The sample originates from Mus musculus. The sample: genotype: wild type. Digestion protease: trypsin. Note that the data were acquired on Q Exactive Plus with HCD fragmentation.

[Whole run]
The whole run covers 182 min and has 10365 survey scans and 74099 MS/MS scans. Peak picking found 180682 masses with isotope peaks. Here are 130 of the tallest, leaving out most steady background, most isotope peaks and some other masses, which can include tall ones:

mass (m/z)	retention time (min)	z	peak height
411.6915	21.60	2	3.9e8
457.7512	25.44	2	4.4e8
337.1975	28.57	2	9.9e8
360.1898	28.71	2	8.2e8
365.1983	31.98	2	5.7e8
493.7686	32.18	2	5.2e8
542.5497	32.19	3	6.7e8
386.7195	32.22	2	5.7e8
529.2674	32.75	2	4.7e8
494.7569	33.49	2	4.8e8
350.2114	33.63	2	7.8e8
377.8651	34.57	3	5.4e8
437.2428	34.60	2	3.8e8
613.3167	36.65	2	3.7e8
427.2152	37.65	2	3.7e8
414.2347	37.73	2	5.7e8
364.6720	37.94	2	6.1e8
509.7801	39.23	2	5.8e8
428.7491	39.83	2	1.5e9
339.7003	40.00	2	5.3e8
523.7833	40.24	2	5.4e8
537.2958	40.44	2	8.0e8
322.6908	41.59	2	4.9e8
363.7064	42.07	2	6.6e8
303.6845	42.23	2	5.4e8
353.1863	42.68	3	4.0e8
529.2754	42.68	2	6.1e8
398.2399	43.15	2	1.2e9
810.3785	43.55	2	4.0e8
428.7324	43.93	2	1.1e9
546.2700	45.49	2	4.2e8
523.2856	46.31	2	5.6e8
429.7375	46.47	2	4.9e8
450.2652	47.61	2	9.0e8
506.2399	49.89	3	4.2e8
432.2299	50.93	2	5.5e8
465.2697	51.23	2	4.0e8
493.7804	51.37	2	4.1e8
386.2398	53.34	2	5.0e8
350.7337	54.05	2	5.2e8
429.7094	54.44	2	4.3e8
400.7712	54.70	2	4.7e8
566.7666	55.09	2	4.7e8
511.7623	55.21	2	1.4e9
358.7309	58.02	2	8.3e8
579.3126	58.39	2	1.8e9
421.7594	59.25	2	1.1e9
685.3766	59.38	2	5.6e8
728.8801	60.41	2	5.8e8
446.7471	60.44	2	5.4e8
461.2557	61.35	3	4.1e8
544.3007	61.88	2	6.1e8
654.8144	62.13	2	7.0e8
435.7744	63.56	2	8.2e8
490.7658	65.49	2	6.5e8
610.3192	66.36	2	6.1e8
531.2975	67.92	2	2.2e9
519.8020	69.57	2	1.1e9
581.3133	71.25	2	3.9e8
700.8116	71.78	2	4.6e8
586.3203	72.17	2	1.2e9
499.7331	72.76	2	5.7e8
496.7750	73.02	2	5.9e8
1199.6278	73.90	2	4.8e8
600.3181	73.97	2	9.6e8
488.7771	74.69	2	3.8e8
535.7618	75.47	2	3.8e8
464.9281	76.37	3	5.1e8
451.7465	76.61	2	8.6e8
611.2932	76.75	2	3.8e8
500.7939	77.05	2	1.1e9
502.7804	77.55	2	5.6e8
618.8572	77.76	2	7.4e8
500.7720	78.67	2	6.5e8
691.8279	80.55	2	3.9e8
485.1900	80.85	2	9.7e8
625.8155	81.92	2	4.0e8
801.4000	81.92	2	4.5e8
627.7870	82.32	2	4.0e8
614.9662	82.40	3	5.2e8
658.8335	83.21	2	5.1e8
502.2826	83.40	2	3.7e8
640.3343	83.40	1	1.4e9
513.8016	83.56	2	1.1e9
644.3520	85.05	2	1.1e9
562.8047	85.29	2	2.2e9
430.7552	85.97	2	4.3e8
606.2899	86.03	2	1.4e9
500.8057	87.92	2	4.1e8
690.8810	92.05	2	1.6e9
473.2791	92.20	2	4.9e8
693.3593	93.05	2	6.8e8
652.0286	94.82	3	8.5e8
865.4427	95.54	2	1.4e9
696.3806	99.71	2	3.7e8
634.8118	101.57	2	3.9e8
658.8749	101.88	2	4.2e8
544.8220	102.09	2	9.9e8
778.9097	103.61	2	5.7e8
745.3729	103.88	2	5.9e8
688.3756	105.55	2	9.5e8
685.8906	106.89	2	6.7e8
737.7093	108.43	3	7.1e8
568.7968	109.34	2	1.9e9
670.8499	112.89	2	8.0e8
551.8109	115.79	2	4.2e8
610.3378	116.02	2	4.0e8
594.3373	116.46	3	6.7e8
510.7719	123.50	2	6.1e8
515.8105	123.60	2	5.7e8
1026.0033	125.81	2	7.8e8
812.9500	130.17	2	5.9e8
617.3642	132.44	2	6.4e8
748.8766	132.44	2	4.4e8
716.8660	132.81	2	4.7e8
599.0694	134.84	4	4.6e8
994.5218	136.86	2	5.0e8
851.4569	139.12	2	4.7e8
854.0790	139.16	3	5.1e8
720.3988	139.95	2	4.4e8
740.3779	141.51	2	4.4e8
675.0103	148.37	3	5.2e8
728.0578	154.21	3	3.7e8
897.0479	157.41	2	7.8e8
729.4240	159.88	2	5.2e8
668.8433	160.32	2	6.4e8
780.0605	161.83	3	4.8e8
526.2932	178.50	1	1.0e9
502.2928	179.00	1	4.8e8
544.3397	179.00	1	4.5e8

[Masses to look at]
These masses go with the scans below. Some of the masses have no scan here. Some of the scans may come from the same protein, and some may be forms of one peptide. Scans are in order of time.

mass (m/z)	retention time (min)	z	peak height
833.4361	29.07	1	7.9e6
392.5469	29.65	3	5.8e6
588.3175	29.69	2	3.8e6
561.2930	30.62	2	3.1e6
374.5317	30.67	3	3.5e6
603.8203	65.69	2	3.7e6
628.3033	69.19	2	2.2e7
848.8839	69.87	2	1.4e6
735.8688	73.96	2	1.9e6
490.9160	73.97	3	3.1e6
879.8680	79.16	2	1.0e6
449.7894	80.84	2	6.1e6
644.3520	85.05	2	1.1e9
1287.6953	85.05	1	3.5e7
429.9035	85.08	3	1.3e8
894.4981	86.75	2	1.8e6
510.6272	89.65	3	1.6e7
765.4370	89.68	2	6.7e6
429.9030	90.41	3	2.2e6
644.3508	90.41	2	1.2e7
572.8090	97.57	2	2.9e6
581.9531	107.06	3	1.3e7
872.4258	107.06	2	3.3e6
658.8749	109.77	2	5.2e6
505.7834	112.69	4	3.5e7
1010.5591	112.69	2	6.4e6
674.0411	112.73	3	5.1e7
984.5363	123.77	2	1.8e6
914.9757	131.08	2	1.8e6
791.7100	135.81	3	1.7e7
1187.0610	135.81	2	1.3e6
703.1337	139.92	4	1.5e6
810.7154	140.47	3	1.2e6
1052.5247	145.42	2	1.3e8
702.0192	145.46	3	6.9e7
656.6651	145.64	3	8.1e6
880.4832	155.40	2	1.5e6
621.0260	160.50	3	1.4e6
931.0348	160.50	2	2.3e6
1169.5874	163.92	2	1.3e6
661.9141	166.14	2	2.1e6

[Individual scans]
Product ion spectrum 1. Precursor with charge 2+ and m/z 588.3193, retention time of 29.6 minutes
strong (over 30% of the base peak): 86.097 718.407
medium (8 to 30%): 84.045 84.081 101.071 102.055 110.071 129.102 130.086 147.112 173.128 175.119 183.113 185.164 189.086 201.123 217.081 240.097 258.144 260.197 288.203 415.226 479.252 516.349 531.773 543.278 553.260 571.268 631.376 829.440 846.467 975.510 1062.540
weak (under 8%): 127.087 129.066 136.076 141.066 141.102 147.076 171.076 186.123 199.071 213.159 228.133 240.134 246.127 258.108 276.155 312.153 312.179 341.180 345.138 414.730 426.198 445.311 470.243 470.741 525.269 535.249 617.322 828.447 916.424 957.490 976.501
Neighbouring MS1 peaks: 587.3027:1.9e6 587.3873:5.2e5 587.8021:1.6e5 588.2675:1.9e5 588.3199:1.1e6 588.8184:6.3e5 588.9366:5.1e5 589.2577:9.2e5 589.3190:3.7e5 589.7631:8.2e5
Match: ISEQSDAK(cam)LK
Est. probability: 0.90
Close rivals: none close
Ion assignments: 84.045 [Imm-E-H2O], 84.081 [Imm-K-NH3], 86.097 [Imm-L/I], 101.071 [Imm-Q], 102.055 [Imm-E], 129.102 [y1-H2O], 130.086 [y1-NH3], 147.112 [y1], 173.128 [a2], 183.113 [b2-H2O], 189.086 [int SE-CO], 199.071 [int SE-H2O], 201.123 [b2], 217.081 [int SE], 240.097 [int EQ-H2O], 258.108 [int EQ], 260.197 [y2], 312.153 [b3-H2O], 345.138 [int SEQ], 414.730 [y7-H2O++], 415.226 [y7-NH3++], 445.311 [y3], 479.252 [y8-H2O++], 516.349 [y4], 531.773 [y9++], 631.376 [y5], 718.407 [y6], 828.447 [y7-H2O], 829.440 [y7-NH3], 846.467 [y7], 957.490 [y8-H2O], 975.510 [y8], 1062.540 [y9]

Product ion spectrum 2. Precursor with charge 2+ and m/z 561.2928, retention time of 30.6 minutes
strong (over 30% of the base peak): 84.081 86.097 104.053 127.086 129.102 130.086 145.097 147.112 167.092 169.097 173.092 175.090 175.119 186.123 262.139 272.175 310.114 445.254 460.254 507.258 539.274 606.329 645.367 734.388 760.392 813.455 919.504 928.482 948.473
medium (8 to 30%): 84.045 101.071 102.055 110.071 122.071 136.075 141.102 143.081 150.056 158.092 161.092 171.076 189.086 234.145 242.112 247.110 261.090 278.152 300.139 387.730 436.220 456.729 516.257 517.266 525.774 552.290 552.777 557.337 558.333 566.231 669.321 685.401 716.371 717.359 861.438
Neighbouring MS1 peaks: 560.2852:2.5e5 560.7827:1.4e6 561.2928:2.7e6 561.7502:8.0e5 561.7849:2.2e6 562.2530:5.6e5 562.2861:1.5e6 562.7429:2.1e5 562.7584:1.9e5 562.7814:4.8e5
Match: AMK(cam)QVAGTMK
Est. probability: 0.90
Close rivals: none close
Ion assignments: 84.045 [Imm-Q-NH3], 84.081 [Imm-K-NH3], 101.071 [Imm-Q], 104.053 [Imm-M], 129.102 [y1-H2O], 130.086 [y1-NH3], 147.112 [y1], 175.090 [a2], 278.152 [y2], 436.220 [y4], 460.254 [y8++], 507.258 [y5], 516.257 [b4], 517.266 [y9-NH3++], 525.774 [y9++], 552.290 [p-H2O++], 552.777 [p-NH3++], 606.329 [y6], 716.371 [y7-H2O], 717.359 [y7-NH3], 734.388 [y7], 919.504 [y8]

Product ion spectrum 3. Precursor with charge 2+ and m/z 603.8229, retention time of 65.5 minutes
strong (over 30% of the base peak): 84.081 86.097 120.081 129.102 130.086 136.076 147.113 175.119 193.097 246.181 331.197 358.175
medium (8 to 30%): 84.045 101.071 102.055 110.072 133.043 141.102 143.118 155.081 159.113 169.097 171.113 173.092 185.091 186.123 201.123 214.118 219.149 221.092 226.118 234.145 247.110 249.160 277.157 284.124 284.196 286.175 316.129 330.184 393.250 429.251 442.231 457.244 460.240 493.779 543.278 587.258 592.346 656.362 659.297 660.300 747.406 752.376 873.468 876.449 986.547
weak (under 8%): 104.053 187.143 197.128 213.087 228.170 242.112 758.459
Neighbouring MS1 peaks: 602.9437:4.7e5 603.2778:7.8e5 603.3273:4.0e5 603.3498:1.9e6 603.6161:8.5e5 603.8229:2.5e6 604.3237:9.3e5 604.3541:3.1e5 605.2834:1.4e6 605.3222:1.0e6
Match: GYLDK(cam)LEPSK
Est. probability: 0.65
Close rivals: GYLD(cam)KLEPSK (prob. 0.10)
Same sequence; the site is what is uncertain.
Ion assignments for the first candidate: 84.045 [Imm-E-H2O], 84.081 [Imm-K-NH3], 86.097 [Imm-L/I], 102.055 [Imm-E], 129.102 [y1-H2O], 130.086 [y1-NH3], 136.076 [Imm-Y], 147.113 [y1], 193.097 [a2], 221.092 [b2], 234.145 [y2], 331.197 [y3], 442.231 [y4-H2O], 460.240 [y4], 493.779 [y8++], 543.278 [int DK(cam)LE], 747.406 [b6], 873.468 [y7], 876.449 [b7], 986.547 [y8]

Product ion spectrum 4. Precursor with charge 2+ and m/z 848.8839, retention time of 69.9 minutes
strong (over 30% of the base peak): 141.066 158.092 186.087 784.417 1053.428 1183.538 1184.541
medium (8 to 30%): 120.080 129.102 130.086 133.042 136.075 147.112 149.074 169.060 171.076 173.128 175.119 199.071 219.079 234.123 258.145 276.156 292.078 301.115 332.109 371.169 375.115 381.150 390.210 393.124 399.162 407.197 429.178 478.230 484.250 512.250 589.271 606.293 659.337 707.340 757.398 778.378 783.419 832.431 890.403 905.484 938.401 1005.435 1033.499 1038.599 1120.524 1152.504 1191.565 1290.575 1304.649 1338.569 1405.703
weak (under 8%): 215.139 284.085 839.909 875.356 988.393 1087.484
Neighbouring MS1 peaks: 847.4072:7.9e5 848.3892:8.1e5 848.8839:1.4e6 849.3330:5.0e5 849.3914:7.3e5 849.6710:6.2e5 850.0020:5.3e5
Match: MC(cam)TLASSEFSHEAVK
Est. probability: 0.90
Close rivals: none close
Ion assignments: 120.080 [Imm-F], 129.102 [y1-H2O], 130.086 [y1-NH3], 133.042 [Imm-C(cam)], 147.112 [y1], 292.078 [b2], 375.115 [b3-H2O], 393.124 [b3], 1033.499 [y9], 1120.524 [y10], 1191.565 [y11], 1304.649 [y12], 1405.703 [y13]

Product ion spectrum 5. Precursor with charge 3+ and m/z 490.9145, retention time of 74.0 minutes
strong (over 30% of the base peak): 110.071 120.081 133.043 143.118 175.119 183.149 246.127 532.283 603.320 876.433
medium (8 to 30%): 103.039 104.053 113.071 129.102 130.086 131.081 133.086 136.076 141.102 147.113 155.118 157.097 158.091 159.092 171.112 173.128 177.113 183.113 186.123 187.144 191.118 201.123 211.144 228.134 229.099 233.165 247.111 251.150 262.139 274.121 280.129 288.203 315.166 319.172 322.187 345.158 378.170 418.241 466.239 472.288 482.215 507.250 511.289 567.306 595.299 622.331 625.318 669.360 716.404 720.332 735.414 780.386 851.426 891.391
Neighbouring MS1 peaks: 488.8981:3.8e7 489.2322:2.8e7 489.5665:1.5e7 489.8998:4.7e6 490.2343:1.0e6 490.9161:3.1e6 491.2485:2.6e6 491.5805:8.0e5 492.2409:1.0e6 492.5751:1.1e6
Match: C(cam)LALHC(cam)IANVGSR
Est. probability: 0.99
Close rivals: none close
Ion assignments: 110.071 [Imm-H], 133.043 [a1], 158.091 [y1-NH3], 175.119 [y1], 246.127 [a2], 274.121 [b2], 319.172 [y3], 322.187 [int ALH], 345.158 [b3], 378.170 [b6++], 418.241 [y4], 482.215 [int ALHC(cam)], 507.250 [y9++], 532.283 [y5], 567.306 [a5], 595.299 [b5], 603.320 [y6], 716.404 [y7], 876.433 [y8]

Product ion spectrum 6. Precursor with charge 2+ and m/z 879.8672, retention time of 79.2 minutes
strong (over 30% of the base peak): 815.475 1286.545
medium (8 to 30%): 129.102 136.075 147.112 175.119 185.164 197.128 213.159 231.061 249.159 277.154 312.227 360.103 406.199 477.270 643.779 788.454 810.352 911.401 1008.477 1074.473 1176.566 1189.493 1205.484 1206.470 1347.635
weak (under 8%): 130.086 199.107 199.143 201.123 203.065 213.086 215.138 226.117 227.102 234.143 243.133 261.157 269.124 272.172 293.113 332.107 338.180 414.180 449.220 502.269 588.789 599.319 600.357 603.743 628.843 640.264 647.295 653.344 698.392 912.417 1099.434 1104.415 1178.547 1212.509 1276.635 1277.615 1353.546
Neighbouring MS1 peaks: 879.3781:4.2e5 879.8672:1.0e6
Match: DDELPDYTYC(cam)SQPR
Est. probability: 0.99
Close rivals: none close
Ion assignments: 136.075 [Imm-Y], 175.119 [y1], 203.065 [a2], 231.061 [b2], 272.172 [y2], 332.107 [a3], 360.103 [b3], 640.264 [int PDYTY], 643.779 [y10++], 647.295 [y5], 810.352 [y6], 911.401 [y7], 1074.473 [y8], 1189.493 [y9], 1286.545 [y10]
Likely interfering peptide: VIVVGNPANTNC(cam)LTASK/2 at m/z 879.46, with 147.112 [y1], 213.159 [b2], 234.143 [y2], 312.227 [b3], 1008.477 [y9], 1176.566 [y11], 1347.635 [y13]

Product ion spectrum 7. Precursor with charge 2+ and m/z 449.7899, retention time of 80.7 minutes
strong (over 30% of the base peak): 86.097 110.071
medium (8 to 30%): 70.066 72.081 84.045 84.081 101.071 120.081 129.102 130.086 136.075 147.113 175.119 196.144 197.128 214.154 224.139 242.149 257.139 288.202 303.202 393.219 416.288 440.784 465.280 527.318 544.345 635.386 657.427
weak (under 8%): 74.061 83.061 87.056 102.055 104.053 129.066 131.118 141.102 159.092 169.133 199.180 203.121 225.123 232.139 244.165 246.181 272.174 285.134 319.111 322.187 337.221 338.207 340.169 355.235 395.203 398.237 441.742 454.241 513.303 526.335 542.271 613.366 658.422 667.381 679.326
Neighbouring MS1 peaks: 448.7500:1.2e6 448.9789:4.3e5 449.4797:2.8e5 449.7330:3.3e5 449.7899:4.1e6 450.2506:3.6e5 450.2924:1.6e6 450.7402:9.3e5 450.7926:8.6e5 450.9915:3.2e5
Match: QLLQIGVK
Est. probability: 0.99
Close rivals: none close
Ion assignments: 72.081 [Imm-V], 84.045 [Imm-Q-NH3], 84.081 [Imm-K-NH3], 86.097 [Imm-L/I], 101.071 [a1], 129.102 [y1-H2O], 130.086 [y1-NH3], 147.113 [y1], 214.154 [a2], 224.139 [b2-H2O], 225.123 [b2-NH3], 242.149 [b2], 246.181 [y2], 303.202 [y3], 337.221 [b3-H2O], 338.207 [b3-NH3], 355.235 [b3], 398.237 [int QIGV], 416.288 [y4], 440.784 [p-H2O++], 465.280 [b4-H2O], 527.318 [y5-NH3], 544.345 [y5], 635.386 [b6-H2O], 657.427 [y6]

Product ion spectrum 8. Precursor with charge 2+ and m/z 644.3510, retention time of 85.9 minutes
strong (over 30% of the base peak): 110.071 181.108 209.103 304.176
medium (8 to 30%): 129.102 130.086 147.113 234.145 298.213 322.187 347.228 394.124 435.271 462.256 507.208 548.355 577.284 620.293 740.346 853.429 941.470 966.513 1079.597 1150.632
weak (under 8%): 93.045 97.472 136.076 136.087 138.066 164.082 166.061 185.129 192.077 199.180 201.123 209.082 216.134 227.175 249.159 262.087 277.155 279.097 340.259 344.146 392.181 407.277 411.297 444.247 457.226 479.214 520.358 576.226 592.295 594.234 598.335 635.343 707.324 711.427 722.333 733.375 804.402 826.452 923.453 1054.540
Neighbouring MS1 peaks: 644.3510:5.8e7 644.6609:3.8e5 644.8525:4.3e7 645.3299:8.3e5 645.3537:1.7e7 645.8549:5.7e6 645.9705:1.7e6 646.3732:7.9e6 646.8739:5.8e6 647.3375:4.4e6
Match: HALIIYDDLSK
Est. probability: 0.99
Close rivals: none close
Ion assignments: 110.071 [Imm-H], 129.102 [y1-H2O], 130.086 [y1-NH3], 136.076 [Imm-Y], 147.113 [y1], 181.108 [a2], 185.129 [int AL], 199.180 [int LI-CO], 201.123 [int LS], 209.103 [b2], 216.134 [y2-H2O], 227.175 [int LI], 234.145 [y2], 249.159 [int IY-CO], 277.155 [int IY], 279.097 [int YD], 298.213 [int ALI], 304.176 [b3-H2O], 322.187 [b3], 340.259 [int LII], 344.146 [int DDL], 347.228 [y3], 392.181 [int IYD], 394.124 [int YDD], 407.277 [a4], 411.297 [int ALII], 435.271 [b4], 444.247 [y4-H2O], 462.256 [y4], 507.208 [int IYDD], 520.358 [a5], 548.355 [b5], 577.284 [y5], 635.343 [p-H2O++], 722.333 [y6-H2O], 740.346 [y6], 826.452 [b7], 853.429 [y7], 923.453 [b8-H2O], 941.470 [b8], 966.513 [y8], 1079.597 [y9], 1150.632 [y10]

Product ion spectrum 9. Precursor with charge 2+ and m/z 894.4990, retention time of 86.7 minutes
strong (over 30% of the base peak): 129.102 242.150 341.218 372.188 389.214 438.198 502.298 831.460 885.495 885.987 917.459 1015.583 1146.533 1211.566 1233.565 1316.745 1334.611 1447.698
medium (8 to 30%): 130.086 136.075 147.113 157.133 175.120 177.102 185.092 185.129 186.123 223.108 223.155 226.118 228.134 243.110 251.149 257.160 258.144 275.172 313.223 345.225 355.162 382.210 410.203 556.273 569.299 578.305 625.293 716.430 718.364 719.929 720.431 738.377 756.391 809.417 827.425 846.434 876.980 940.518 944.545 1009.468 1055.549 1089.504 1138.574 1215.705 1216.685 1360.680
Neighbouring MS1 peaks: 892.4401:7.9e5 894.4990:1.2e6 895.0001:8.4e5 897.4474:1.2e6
Match: QTGK(cam)TSIAIDTIINQK
Est. probability: 0.60
Close rivals: (cam)-QTGKTSIAIDTIINQK (prob. 0.10)
Same sequence; the site is what is uncertain.
Ion assignments for the first candidate: 129.102 [y1-H2O], 130.086 [y1-NH3], 147.113 [y1], 157.133 [int IA-CO], 185.129 [int IA], 228.134 [int IN], 243.110 [int NQ], 257.160 [y2-H2O], 258.144 [y2-NH3], 275.172 [y2], 341.218 [int IIN], 372.188 [y3-NH3], 389.214 [y3], 502.298 [y4], 556.273 [b5-NH3], 578.305 [b11-H2O++], 716.430 [y6], 756.391 [b7-NH3], 827.425 [b8-NH3], 831.460 [y7], 885.495 [p-H2O++], 885.987 [p-NH3++], 940.518 [b9-NH3], 944.545 [y8], 1015.583 [y9], 1055.549 [b10-NH3], 1215.705 [y11], 1316.745 [y12]

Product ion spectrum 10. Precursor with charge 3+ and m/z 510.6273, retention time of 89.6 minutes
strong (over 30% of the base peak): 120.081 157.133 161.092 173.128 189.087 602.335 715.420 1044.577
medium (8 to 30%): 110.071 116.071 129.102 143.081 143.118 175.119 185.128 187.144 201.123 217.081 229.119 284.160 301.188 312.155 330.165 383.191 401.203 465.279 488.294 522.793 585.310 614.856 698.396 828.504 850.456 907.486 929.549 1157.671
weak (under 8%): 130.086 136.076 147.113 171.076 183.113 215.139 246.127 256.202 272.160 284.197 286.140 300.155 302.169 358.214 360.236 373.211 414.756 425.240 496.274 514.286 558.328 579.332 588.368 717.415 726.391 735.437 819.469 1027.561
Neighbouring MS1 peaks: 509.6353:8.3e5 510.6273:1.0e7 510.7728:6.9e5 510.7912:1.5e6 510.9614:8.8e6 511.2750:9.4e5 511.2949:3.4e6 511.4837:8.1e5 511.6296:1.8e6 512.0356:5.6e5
Match: TSIAIDTIINQK(cam)R
Est. probability: 0.90
Close rivals: none close
Ion assignments: 157.133 [int IA-CO], 161.092 [a2], 171.076 [b2-H2O], 173.128 [int SI-CO], 175.119 [y1], 183.113 [int SI-H2O], 185.128 [int IA], 187.144 [int TI-CO], 189.087 [b2], 201.123 [int SI], 215.139 [int TI], 217.081 [int DT], 229.119 [int ID], 272.160 [int SIA], 284.160 [b3-H2O], 300.155 [int AID], 302.169 [b3], 312.155 [int IDT-H2O], 330.165 [int IDT], 358.214 [y5++], 360.236 [y2], 373.211 [b4], 401.203 [int AIDT], 414.756 [y6++], 465.279 [y7++], 488.294 [y3], 522.793 [y8++], 579.332 [y9++], 585.310 [y4-NH3], 602.335 [y4], 614.856 [y10++], 698.396 [y5-NH3], 715.420 [y5], 828.504 [y6], 929.549 [y7], 1027.561 [y8-NH3], 1044.577 [y8], 1157.671 [y9]

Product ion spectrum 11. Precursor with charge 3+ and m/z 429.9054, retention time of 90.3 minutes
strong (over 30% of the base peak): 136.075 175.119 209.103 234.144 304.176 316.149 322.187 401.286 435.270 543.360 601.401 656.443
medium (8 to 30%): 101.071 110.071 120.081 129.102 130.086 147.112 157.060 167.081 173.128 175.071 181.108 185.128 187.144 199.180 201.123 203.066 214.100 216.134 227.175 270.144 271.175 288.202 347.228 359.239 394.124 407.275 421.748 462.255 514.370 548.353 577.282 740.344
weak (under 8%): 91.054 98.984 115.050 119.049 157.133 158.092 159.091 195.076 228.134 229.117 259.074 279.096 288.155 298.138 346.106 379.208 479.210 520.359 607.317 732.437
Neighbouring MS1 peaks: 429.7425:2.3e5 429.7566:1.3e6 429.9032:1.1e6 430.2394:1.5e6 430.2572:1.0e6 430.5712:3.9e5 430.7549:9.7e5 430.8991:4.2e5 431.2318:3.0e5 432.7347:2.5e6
The same neutral mass as scan 8, at another charge, but 4 min later. Recurring here: that scan's b4, b5, y1, y2, y3, y4, y5 and y6.
Match: HALIIYDDLSK
Est. probability: 0.90
Close rivals: none close
Ion assignments: 110.071 [Imm-H], 129.102 [y1-H2O], 130.086 [y1-NH3], 136.075 [Imm-Y], 147.112 [y1], 157.133 [int AL-CO], 173.128 [int LS-CO], 181.108 [a2], 185.128 [int AL], 199.180 [int LI-CO], 201.123 [int LS], 209.103 [b2], 216.134 [y2-H2O], 227.175 [int LI], 229.117 [int DL], 234.144 [y2], 279.096 [int YD], 304.176 [b3-H2O], 322.187 [b3], 347.228 [y3], 394.124 [int YDD], 407.275 [a4], 435.270 [b4], 462.255 [y4], 520.359 [a5], 548.353 [b5], 577.282 [y5], 740.344 [y6]
Likely interfering peptide: SDLLAAIR/2 at m/z 429.76, with 175.119 [y1], 203.066 [b2], 288.202 [y2], 316.149 [b3], 359.239 [y3], 543.360 [y5], 656.443 [y6]

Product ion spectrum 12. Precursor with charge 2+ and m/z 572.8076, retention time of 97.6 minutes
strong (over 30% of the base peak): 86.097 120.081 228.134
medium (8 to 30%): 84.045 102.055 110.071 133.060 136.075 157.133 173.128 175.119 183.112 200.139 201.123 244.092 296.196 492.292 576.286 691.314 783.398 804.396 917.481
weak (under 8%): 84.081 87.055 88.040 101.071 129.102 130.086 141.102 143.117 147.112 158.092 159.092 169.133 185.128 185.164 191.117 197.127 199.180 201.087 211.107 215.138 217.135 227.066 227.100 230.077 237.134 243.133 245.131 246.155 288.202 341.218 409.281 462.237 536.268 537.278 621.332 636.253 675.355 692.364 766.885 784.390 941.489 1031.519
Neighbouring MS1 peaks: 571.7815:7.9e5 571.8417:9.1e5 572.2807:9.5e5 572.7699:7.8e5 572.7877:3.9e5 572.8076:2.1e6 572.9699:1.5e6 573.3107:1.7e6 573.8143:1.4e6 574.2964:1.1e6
Match: INIIDNTWR
Est. probability: 0.99
Close rivals: none close
Ion assignments: 86.097 [Imm-L/I], 87.055 [Imm-N], 88.040 [Imm-D], 158.092 [y1-NH3], 159.092 [Imm-W], 175.119 [y1], 200.139 [a2], 211.107 [b2-NH3], 228.134 [b2], 230.077 [int DN], 341.218 [b3], 576.286 [y4], 691.314 [y5], 804.396 [y6], 917.481 [y7], 1031.519 [y8]

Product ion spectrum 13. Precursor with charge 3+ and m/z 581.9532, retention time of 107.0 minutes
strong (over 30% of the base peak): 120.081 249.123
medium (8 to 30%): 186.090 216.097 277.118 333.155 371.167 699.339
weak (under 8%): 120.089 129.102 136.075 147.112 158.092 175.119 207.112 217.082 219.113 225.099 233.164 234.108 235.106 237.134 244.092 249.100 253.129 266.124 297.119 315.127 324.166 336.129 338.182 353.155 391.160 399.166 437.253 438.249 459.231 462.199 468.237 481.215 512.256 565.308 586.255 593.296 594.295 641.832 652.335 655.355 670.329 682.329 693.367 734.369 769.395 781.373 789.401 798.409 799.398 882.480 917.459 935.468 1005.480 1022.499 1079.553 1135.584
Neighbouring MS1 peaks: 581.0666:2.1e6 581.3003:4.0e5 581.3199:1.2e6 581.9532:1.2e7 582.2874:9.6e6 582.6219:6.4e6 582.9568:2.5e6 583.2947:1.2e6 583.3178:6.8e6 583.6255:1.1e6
Match: FENAFLSHVISQHQS
Est. probability: 0.99
Close rivals: none close
Ion assignments: 120.081 [Imm-F], 186.090 [y3++], 216.097 [y2-H2O], 217.082 [y2-NH3], 219.113 [int AF], 225.099 [int SH], 234.108 [y2], 237.134 [int HV], 244.092 [int EN], 249.123 [a2], 266.124 [int QH], 277.118 [b2], 297.119 [int ENA-H2O], 315.127 [int ENA], 324.166 [int SHV], 333.155 [int NAF], 338.182 [int LSH], 353.155 [y3-H2O], 371.167 [y3], 391.160 [b3], 437.253 [int LSHV], 459.231 [y8-H2O++], 462.199 [b4], 468.237 [y8++], 481.215 [y4-H2O], 586.255 [y5], 641.832 [y11++], 699.339 [y6], 734.369 [y13++], 798.409 [y7], 917.459 [y8-H2O], 935.468 [y8], 1005.480 [y9-NH3], 1022.499 [y9], 1135.584 [y10]

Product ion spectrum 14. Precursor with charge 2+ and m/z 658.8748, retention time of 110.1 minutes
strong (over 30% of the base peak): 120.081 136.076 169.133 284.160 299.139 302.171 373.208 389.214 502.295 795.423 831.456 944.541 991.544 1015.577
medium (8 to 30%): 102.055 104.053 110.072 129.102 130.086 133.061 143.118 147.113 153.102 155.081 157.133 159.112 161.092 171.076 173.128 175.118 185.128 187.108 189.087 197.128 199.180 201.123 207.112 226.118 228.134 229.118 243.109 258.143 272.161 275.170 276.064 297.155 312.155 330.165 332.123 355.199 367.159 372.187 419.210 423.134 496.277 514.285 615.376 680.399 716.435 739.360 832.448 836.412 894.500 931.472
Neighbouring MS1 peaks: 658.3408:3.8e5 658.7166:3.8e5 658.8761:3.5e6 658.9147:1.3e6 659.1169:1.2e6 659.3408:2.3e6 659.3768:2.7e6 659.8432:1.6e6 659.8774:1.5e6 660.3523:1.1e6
Against scan 10, the neutral mass is about 213.13 Da lighter. The peaks in common include that scan's b2, b3 and b4. Moved by the same mass: scan 10's y2 to 147.113 (y1 here), y3 to 275.170 (y2 here), y4 to 389.214 (y3 here), y5 to 502.295 (y4 here), y6 to 615.376 (y5 here).
Match: TSIAIDTIINQK
Est. probability: 0.99
Close rivals: none close
Ion assignments: 129.102 [y1-H2O], 130.086 [y1-NH3], 147.113 [y1], 161.092 [a2], 171.076 [b2-H2O], 189.087 [b2], 258.143 [y2-NH3], 272.161 [int SIA], 275.170 [y2], 284.160 [b3-H2O], 302.171 [b3], 312.155 [int IDT-H2O], 330.165 [int IDT], 355.199 [b4-H2O], 372.187 [y3-NH3], 373.208 [b4], 389.214 [y3], 502.295 [y4], 615.376 [y5], 716.435 [y6], 831.456 [y7], 944.541 [y8], 1015.577 [y9]

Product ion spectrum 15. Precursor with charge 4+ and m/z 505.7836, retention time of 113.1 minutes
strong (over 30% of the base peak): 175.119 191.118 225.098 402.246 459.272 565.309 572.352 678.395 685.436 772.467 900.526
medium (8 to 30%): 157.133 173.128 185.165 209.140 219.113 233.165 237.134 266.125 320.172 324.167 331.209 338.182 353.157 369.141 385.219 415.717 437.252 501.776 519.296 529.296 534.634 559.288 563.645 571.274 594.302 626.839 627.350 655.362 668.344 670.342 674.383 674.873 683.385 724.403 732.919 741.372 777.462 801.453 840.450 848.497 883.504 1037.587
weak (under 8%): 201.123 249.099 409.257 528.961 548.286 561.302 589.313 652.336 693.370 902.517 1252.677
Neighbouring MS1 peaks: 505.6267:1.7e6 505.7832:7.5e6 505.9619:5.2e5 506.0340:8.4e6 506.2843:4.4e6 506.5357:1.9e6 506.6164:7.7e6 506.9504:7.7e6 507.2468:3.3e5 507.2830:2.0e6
Match: AFLSHVISQHQSLLGNIR
Est. probability: 0.99
Close rivals: none close
Ion assignments: 173.128 [int LS-CO], 175.119 [y1], 191.118 [a2], 201.123 [int LS], 209.140 [int HV-CO], 219.113 [b2], 225.098 [int SH], 237.134 [int HV], 266.125 [int QH], 320.172 [int LSH-H2O], 324.167 [int SHV], 338.182 [int LSH], 353.157 [int SQH], 385.219 [y3-NH3], 402.246 [y3], 437.252 [int LSHV], 459.272 [y4], 519.296 [y9++], 534.634 [y14+++], 563.645 [y15+++], 572.352 [y5], 626.839 [y11++], 655.362 [b6], 668.344 [b12++], 674.383 [y12-H2O++], 674.873 [y12-NH3++], 683.385 [y12++], 685.436 [y6], 724.403 [y13-NH3++], 732.919 [y13++], 772.467 [y7], 801.453 [y14++], 883.504 [y8-NH3], 900.526 [y8], 1037.587 [y9], 1252.677 [y11]

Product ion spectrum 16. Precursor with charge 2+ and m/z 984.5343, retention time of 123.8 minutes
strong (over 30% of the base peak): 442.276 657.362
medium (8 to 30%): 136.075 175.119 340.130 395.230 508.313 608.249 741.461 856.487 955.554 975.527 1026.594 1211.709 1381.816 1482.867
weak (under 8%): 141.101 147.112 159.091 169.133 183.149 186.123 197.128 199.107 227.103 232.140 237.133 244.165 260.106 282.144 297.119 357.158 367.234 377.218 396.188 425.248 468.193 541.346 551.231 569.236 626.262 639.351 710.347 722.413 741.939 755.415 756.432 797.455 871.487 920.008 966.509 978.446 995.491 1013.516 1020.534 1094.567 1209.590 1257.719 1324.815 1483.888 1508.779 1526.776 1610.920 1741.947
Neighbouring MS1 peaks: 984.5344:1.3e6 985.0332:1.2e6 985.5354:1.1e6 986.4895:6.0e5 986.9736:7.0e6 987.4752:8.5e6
Match: EPMQTGIK(cam)AVDSLVPIGR
Est. probability: 0.45
Close rivals: EPMQTGLK(cam)AVDSLVPIGR (prob. 0.45)
The sequence fits with Ile and with Leu.
Ion assignments for the first candidate: 169.133 [int VP-CO], 175.119 [y1], 197.128 [int VP], 199.107 [a2], 227.103 [b2], 232.140 [y2], 260.106 [int MQ], 340.130 [b3-H2O], 357.158 [int PMQ], 367.234 [int VPIG], 425.248 [y4-NH3], 442.276 [y4], 468.193 [b4-H2O], 541.346 [y5], 569.236 [b5-H2O], 626.262 [b6-H2O], 741.461 [y7], 741.939 [y14++], 797.455 [y15-NH3++], 856.487 [y8], 871.487 [y16++], 920.008 [y17++], 955.554 [y9], 975.527 [p-H2O++], 995.491 [b9-H2O], 1013.516 [b9], 1026.594 [y10], 1094.567 [b10-H2O], 1209.590 [b11-H2O], 1211.709 [y11], 1381.816 [y13], 1482.867 [y14], 1508.779 [b14-H2O], 1526.776 [b14], 1610.920 [y15], 1741.947 [y16]

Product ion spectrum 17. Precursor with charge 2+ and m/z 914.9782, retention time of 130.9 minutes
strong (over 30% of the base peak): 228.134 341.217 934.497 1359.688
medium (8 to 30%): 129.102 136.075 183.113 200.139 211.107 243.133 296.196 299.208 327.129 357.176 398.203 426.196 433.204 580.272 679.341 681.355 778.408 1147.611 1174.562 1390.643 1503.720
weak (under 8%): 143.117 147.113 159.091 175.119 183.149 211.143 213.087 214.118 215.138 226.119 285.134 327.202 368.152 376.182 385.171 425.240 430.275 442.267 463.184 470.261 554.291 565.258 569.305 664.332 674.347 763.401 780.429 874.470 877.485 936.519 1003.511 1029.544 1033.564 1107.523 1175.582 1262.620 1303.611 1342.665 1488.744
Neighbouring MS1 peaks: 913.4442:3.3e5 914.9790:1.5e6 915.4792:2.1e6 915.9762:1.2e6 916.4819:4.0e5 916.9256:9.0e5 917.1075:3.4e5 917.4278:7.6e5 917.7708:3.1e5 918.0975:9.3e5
Match: LNLEPDNVGVVVFGNDK
Est. probability: 0.99
Close rivals: none close
Ion assignments: 129.102 [y1-H2O], 147.113 [y1], 200.139 [a2], 211.107 [b2-NH3], 213.087 [int PD], 214.118 [int NV], 215.138 [int LE-CO], 228.134 [b2], 243.133 [int LE], 327.129 [int PDN], 341.217 [b3], 357.176 [int NLE], 376.182 [y3], 426.196 [int PDNV], 433.204 [y4], 442.267 [a4], 470.261 [b4], 580.272 [y5], 664.332 [b6-H2O], 679.341 [y6], 778.408 [y7], 934.497 [y9], 1033.564 [y10], 1147.611 [y11], 1342.665 [y13-NH3], 1359.688 [y13], 1488.744 [y14]

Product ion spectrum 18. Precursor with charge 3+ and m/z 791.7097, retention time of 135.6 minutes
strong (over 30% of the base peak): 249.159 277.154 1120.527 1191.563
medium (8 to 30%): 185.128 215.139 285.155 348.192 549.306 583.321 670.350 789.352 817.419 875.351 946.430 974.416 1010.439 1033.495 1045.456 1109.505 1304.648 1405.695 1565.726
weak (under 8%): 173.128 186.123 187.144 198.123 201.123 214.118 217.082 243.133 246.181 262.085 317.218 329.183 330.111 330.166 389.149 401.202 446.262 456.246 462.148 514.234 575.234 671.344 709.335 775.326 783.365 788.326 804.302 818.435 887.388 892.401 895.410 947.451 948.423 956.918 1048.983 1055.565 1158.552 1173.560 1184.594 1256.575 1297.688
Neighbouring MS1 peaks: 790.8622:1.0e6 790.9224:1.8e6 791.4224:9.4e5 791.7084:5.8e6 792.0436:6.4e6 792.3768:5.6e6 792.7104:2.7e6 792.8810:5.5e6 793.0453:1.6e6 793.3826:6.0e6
Compared with scan 4, this peptide measures about 676.35 Da heavier. Shared peaks include scan 4's y9, y10, y11, y12 and y13.
Match: YLALESMC(cam)TLASSEFSHEAVK
Est. probability: 0.99
Close rivals: none close
Ion assignments: 185.128 [int LA], 187.144 [int TL-CO], 215.139 [int TL], 217.082 [int ES], 243.133 [int LE], 246.181 [y2], 249.159 [a2], 262.085 [int C(cam)T], 277.154 [b2], 317.218 [y3], 330.166 [int LES], 348.192 [b3], 401.202 [int ALES], 446.262 [y4], 583.321 [y5], 670.350 [y6], 783.365 [y14++], 817.419 [y7], 892.401 [y16++], 956.918 [y17++], 1033.495 [y9], 1048.983 [y19++], 1120.527 [y10], 1173.560 [y11-H2O], 1191.563 [y11], 1304.648 [y12], 1405.695 [y13], 1565.726 [y14]

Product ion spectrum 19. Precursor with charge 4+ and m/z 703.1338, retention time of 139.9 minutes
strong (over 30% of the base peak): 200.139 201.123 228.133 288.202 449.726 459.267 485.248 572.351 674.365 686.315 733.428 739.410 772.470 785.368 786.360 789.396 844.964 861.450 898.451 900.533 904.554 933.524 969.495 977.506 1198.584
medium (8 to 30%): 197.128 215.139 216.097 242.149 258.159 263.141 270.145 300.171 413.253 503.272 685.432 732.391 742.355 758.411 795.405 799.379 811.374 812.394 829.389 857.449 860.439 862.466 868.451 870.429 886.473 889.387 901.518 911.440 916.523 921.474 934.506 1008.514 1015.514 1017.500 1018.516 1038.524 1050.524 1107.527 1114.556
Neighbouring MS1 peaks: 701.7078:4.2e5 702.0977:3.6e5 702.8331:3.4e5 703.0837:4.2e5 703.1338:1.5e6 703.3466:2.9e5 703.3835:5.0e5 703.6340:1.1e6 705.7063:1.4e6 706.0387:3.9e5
Match: ITK(cam)FENAFLSHVISQHQSLLGNIR
Est. probability: 0.20
Close rivals: (cam)-ITKFENAFLSHVISQHQSLLGNIR (prob. 0.10); ITKFE(cam)NAFLSHVISQHQSLLGNIR (prob. 0.05)
Same sequence; the site is what is uncertain.
Ion assignments for the first candidate: 197.128 [b2-H2O], 215.139 [b2], 288.202 [y2], 459.267 [y4], 485.248 [int FLSH], 572.351 [y5], 685.432 [y6], 772.470 [y7], 844.964 [y15++], 861.450 [b7], 900.533 [y8], 1008.514 [b8]

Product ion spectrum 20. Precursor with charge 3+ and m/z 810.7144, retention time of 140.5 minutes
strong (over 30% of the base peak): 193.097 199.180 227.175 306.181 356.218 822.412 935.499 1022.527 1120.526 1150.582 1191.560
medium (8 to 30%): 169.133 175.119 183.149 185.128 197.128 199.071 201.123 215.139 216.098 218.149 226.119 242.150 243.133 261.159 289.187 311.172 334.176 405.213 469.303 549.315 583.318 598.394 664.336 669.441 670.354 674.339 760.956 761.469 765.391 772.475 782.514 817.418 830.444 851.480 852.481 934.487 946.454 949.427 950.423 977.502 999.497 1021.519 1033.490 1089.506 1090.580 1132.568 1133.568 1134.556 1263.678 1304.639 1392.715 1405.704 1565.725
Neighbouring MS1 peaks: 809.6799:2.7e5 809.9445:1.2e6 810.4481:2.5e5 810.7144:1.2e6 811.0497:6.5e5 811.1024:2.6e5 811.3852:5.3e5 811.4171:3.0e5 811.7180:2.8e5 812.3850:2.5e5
Compared with scan 18, the neutral mass is about 57.01 Da heavier. Recurring here: that scan's y6, y7, y9, y10, y11, y12, y13 and y14. Shifted by that mass: scan 18's b2 to 334.176, b3 to 405.213.
Match: (cam)-YLALESMC(cam)TLASSEFSHEAVK
Est. probability: 0.65
Close rivals: none close
Ion assignments: 193.097 [a1], 306.181 [a2], 334.176 [b2], 405.213 [b3], 583.318 [y5], 670.354 [y6], 817.418 [y7], 946.454 [y8], 1033.490 [y9], 1120.526 [y10], 1191.560 [y11], 1304.639 [y12], 1405.704 [y13], 1565.725 [y14]

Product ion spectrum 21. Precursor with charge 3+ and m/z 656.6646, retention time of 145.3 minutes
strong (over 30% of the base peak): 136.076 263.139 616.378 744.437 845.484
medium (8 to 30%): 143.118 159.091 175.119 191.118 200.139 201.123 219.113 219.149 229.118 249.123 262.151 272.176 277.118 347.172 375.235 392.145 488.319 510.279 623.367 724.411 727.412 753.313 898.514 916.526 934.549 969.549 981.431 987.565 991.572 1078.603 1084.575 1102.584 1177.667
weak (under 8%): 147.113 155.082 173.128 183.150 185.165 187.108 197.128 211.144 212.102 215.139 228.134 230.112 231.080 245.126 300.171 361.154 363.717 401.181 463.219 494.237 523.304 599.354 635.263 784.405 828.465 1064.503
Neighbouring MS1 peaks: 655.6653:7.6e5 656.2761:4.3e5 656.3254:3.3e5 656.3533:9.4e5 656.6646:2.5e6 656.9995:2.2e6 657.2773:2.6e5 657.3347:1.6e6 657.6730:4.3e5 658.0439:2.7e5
Match: FAQFGSDLDAATQQLLSR
Est. probability: 0.99
Close rivals: none close
Ion assignments: 173.128 [int LS-CO], 175.119 [y1], 191.118 [a2], 201.123 [int LS], 212.102 [int TQ-H2O], 219.113 [b2], 229.118 [int DL], 230.112 [int TQ], 245.126 [y2-NH3], 262.151 [y2], 347.172 [b3], 363.717 [y6-H2O++], 375.235 [y3], 488.319 [y4], 494.237 [b4], 599.354 [y5-NH3], 616.378 [y5], 727.412 [y6-NH3], 744.437 [y6], 753.313 [b7], 828.465 [y7-NH3], 845.484 [y7], 898.514 [y8-H2O], 916.526 [y8], 969.549 [y9-H2O], 981.431 [b9], 987.565 [y9], 1084.575 [y10-H2O], 1102.584 [y10]

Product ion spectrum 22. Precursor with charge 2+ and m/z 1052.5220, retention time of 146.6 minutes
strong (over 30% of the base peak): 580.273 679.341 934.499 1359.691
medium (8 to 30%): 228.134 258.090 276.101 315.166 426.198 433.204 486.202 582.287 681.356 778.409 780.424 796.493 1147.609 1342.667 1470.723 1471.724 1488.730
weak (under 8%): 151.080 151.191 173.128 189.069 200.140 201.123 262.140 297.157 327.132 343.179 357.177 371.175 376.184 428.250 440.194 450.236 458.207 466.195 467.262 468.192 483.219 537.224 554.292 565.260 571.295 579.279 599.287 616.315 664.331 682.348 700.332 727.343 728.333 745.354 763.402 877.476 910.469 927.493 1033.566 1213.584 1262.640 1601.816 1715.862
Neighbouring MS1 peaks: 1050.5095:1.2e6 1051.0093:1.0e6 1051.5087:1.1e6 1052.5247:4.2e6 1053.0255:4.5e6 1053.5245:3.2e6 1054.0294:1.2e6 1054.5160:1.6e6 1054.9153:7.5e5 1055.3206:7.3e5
Relative to scan 17, this peptide measures about 275.09 Da heavier. The peaks in common include scan 17's y5, y6, y7, y9, y10, y11, y13 and y14. Shifted by that mass: that scan's b3 to 616.315 (b6 here), b4 to 745.354 (b7 here).
Match: GMSLNLEPDNVGVVVFGNDK
Est. probability: 0.99
Close rivals: none close
Ion assignments: 173.128 [int SL-CO], 189.069 [b2], 200.140 [int LN-CO], 201.123 [int SL], 228.134 [int LN], 258.090 [b3-H2O], 262.140 [y2], 276.101 [b3], 297.157 [int SLN-H2O], 315.166 [int SLN], 327.132 [int PDN], 357.177 [int NLE], 371.175 [b4-H2O], 376.184 [y3], 426.198 [int PDNV], 428.250 [int SLNL], 433.204 [y4], 483.219 [int PDNVG], 486.202 [b5-NH3], 580.273 [y5], 582.287 [int PDNVGV], 599.287 [b6-NH3], 616.315 [b6], 679.341 [y6], 727.343 [b7-H2O], 728.333 [b7-NH3], 745.354 [b7], 778.409 [y7], 877.476 [y8], 934.499 [y9], 1033.566 [y10], 1147.609 [y11], 1262.640 [y12], 1342.667 [y13-NH3], 1359.691 [y13], 1470.723 [y14-H2O], 1471.724 [y14-H2O 13C], 1488.730 [y14], 1601.816 [y15], 1715.862 [y16]

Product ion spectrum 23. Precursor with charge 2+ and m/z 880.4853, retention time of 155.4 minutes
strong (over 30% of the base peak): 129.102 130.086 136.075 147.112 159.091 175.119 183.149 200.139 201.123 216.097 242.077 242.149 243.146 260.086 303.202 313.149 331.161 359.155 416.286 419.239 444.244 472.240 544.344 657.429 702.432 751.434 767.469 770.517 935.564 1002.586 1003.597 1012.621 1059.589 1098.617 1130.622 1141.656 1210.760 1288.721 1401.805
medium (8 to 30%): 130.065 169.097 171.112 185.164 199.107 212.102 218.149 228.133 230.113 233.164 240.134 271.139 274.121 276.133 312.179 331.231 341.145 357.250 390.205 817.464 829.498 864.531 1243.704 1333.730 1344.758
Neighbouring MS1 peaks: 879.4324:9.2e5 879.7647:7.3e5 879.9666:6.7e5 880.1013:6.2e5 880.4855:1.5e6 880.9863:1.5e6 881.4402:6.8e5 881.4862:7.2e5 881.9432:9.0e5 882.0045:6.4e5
Against scan 7, the neutral mass is about 861.39 Da heavier. The peaks in common include scan 7's y1, y3, y4, y5 and y6.
Match: N(deam)SGVLFENQLLQIGVK
Est. probability: 0.98
Close rivals: none close
Ion assignments: 129.102 [y1-H2O], 130.086 [y1-NH3], 147.112 [y1], 242.077 [b3-H2O], 260.086 [b3], 303.202 [y3], 331.161 [a4], 341.145 [b4-H2O], 359.155 [b4], 390.205 [int LFE], 416.286 [y4], 444.244 [a5], 472.240 [b5], 544.344 [y5], 657.429 [y6], 770.517 [y7], 1012.621 [y9], 1141.656 [y10], 1288.721 [y11], 1401.805 [y12]

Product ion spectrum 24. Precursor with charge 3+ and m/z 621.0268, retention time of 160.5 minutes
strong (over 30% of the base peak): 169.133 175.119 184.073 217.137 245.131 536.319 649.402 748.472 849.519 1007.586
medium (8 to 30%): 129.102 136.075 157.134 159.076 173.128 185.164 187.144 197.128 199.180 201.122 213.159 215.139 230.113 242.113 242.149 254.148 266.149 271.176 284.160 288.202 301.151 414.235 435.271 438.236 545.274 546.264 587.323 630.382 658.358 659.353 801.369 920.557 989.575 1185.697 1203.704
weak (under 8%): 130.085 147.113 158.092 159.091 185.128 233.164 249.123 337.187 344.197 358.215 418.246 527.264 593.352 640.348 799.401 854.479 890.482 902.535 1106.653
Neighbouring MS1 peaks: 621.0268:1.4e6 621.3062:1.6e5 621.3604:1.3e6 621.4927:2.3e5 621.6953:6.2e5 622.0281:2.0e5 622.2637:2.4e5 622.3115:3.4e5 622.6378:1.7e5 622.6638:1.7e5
Match: LMITGAAPVSATVLTFLR
Est. probability: 0.99
Close rivals: none close
Ion assignments: 158.092 [y1-NH3], 159.076 [int TG], 169.133 [int PV-CO], 173.128 [int TV-CO], 175.119 [y1], 185.164 [int VL-CO], 187.144 [int IT-CO], 197.128 [int PV], 201.122 [int TV], 213.159 [int VL], 215.139 [int IT], 217.137 [a2], 230.113 [int TGA], 245.131 [b2], 249.123 [int TF], 266.149 [int PVS-H2O], 271.176 [y2-NH3], 284.160 [int PVS], 288.202 [y2], 301.151 [int TGAA], 358.215 [b3], 418.246 [y3-NH3], 435.271 [y3], 536.319 [y4], 587.323 [b6], 593.352 [y11-H2O++], 640.348 [b7-H2O], 649.402 [y5], 658.358 [b7], 748.472 [y6], 849.519 [y7], 854.479 [b9], 920.557 [y8], 989.575 [y9-H2O], 1007.586 [y9], 1106.653 [y10], 1185.697 [y11-H2O], 1203.704 [y11]

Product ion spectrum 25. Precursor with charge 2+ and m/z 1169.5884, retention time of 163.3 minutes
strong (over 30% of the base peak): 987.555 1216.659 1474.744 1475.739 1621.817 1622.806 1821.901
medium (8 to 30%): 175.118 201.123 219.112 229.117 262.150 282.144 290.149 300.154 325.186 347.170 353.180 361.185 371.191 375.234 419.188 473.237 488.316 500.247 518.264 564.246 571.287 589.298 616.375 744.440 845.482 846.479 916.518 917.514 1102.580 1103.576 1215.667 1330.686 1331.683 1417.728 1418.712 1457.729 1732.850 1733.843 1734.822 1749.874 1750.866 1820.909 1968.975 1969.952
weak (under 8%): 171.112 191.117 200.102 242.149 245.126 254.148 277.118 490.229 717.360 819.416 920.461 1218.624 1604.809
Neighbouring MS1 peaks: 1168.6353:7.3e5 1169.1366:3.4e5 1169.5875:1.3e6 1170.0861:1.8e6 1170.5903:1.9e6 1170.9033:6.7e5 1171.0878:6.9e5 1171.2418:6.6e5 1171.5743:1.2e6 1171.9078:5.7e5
Compared with scan 21, this peptide measures about 370.19 Da heavier. Recurring here: that scan's y3, y4, y5, y6, y7, y8, y9 and y10. Shifted by that mass: that scan's b2 to 589.298 (b6 here), b3 to 717.360 (b7 here).
Match: EVAAFAQFGSDLDAATQQLLSR
Est. probability: 0.99
Close rivals: none close
Ion assignments: 171.112 [int VA], 175.118 [y1], 191.117 [int AF-CO], 200.102 [int AQ], 201.123 [a2], 219.112 [int AF], 229.117 [b2], 242.149 [int QL], 245.126 [y2-NH3], 262.150 [y2], 282.144 [b3-H2O], 290.149 [int AAF], 300.154 [b3], 347.170 [int FAQ], 353.180 [b4-H2O], 361.185 [int AAFA], 371.191 [b4], 375.234 [y3], 488.316 [y4], 500.247 [b5-H2O], 518.264 [b5], 571.287 [b6-H2O], 589.298 [b6], 616.375 [y5], 717.360 [b7], 744.440 [y6], 845.482 [y7], 916.518 [y8], 917.514 [y8 13C], 987.555 [y9], 1102.580 [y10], 1103.576 [y10 13C], 1215.667 [y11], 1216.659 [y11 13C], 1330.686 [y12], 1417.728 [y13], 1457.729 [y14-NH3], 1474.744 [y14], 1475.739 [y14 13C], 1621.817 [y15], 1732.850 [y16-NH3], 1733.843 [y16-NH3 13C], 1749.874 [y16], 1820.909 [y17]

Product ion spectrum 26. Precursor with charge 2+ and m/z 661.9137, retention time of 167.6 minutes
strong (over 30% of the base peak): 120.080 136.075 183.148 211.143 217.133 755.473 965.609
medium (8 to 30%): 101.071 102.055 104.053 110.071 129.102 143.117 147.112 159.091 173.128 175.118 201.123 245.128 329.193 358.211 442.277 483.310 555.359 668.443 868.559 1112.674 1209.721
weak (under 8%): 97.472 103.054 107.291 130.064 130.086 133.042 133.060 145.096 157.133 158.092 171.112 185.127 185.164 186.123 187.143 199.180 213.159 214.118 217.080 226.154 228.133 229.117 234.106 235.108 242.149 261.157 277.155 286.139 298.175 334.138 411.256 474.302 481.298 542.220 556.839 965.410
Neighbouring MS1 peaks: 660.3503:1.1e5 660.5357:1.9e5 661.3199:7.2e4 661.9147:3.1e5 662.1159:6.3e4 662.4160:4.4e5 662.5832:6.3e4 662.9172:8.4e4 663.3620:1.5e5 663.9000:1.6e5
Match: IPFPLSLILPGR
Est. probability: 0.99
Close rivals: none close
Ion assignments: 120.080 [Imm-F], 158.092 [y1-NH3], 173.128 [int LS-CO], 175.118 [y1], 183.148 [a2], 201.123 [int LS], 211.143 [b2], 217.133 [int PF-CO], 245.128 [int PF], 298.175 [int PLS], 329.193 [y3], 358.211 [b3], 411.256 [int PLSL], 442.277 [y4], 474.302 [y9-H2O++], 483.310 [y9++], 555.359 [y5], 556.839 [y10++], 668.443 [y6], 755.473 [y7], 868.559 [y8], 965.609 [y9], 1112.674 [y10], 1209.721 [y11]

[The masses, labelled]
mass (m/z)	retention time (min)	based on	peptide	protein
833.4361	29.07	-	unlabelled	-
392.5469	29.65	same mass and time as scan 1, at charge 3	ISEQSDAK(cam)LK	Atp5f1a
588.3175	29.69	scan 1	ISEQSDAK(cam)LK	Atp5f1a
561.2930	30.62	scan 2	AMK(cam)QVAGTMK	Atp5f1a
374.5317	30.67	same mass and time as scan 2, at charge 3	AMK(cam)QVAGTMK	Atp5f1a
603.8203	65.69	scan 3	GYLDK(cam)LEPSK (uncertain)	Atp5f1a, if the peptide is right
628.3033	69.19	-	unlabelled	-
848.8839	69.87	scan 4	MC(cam)TLASSEFSHEAVK	Ap2a1 (or a close relative)
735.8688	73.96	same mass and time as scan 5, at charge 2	C(cam)LALHC(cam)IANVGSR	Ap2a1
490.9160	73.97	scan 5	C(cam)LALHC(cam)IANVGSR	Ap2a1
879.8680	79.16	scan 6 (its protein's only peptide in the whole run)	DDELPDYTYC(cam)SQPR	RIKEN cDNA B630019K06 gene (Q7TNS5) (rests on one peptide)
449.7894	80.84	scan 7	QLLQIGVK	Ap2a1
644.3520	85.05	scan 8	HALIIYDDLSK	Atp5f1a
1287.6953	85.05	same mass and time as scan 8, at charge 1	HALIIYDDLSK	Atp5f1a
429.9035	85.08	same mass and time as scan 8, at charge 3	HALIIYDDLSK	Atp5f1a
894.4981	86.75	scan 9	QTGK(cam)TSIAIDTIINQK (uncertain)	Atp5f1a, if the peptide is right
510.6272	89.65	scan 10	TSIAIDTIINQK(cam)R	Atp5f1a
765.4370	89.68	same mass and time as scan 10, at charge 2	TSIAIDTIINQK(cam)R	Atp5f1a
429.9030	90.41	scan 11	HALIIYDDLSK	Atp5f1a
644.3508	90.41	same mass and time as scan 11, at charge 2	HALIIYDDLSK	Atp5f1a
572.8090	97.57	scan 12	INIIDNTWR	Mtx3
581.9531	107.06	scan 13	FENAFLSHVISQHQS	Atp5f1a
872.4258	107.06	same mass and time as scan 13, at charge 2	FENAFLSHVISQHQS	Atp5f1a
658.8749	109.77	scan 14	TSIAIDTIINQK	Atp5f1a
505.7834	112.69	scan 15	AFLSHVISQHQSLLGNIR	Atp5f1a
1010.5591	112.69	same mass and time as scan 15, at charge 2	AFLSHVISQHQSLLGNIR	Atp5f1a
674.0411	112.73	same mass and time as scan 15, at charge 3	AFLSHVISQHQSLLGNIR	Atp5f1a
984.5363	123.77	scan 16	EPMQTGIK(cam)AVDSLVPIGR (I or L uncertain)	Atp5f1a
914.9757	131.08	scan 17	LNLEPDNVGVVVFGNDK	Atp5f1a
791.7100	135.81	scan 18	YLALESMC(cam)TLASSEFSHEAVK	Ap2a1 (or a close relative)
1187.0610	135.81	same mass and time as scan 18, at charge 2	YLALESMC(cam)TLASSEFSHEAVK	Ap2a1 (or a close relative)
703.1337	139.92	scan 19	ITK(cam)FENAFLSHVISQHQSLLGNIR (only a guess)	Atp5f1a, if the peptide is right
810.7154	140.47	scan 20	(cam)-YLALESMC(cam)TLASSEFSHEAVK (uncertain)	Ap2a1 (or a close relative), if the peptide is right
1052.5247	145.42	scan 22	GMSLNLEPDNVGVVVFGNDK	Atp5f1a
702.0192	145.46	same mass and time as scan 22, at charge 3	GMSLNLEPDNVGVVVFGNDK	Atp5f1a
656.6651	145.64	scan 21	FAQFGSDLDAATQQLLSR	Atp5f1a
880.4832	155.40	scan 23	N(deam)SGVLFENQLLQIGVK	Ap2a1
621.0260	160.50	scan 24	LMITGAAPVSATVLTFLR	Acsl1
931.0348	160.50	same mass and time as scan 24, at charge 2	LMITGAAPVSATVLTFLR	Acsl1
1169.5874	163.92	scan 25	EVAAFAQFGSDLDAATQQLLSR	Atp5f1a
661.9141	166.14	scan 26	IPFPLSLILPGR	Mtx3

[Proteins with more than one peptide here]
- Scans 1, 2, 8, 10, 11, 13, 14, 15, 16, 17, 21, 22 and 25: 12 peptides of ATP synthase F(1) complex subunit alpha, mitochondrial (Atp5f1a, Q03265). These scans cover residues 104-123, 187-204, 219-231, 306-316, 425-434, 442-463, 507-527 and 532-541 of its 553 residues. Scans 3, 9 and 19 may belong here too.
- Scans 4, 5, 7, 18 and 23: 5 peptides of AP-2 complex subunit alpha-1 (Ap2a1, P17426). These scans cover residues 129-141, 347-367 and 751-766 of its 977 residues. 2 of the peptides could also come from a close relative. Scan 20 may belong here too.
- Scans 12 and 26: 2 peptides of Metaxin (Mtx3, D3YTP3). These scans cover residues 39-47 and 130-141 of its 312 residues.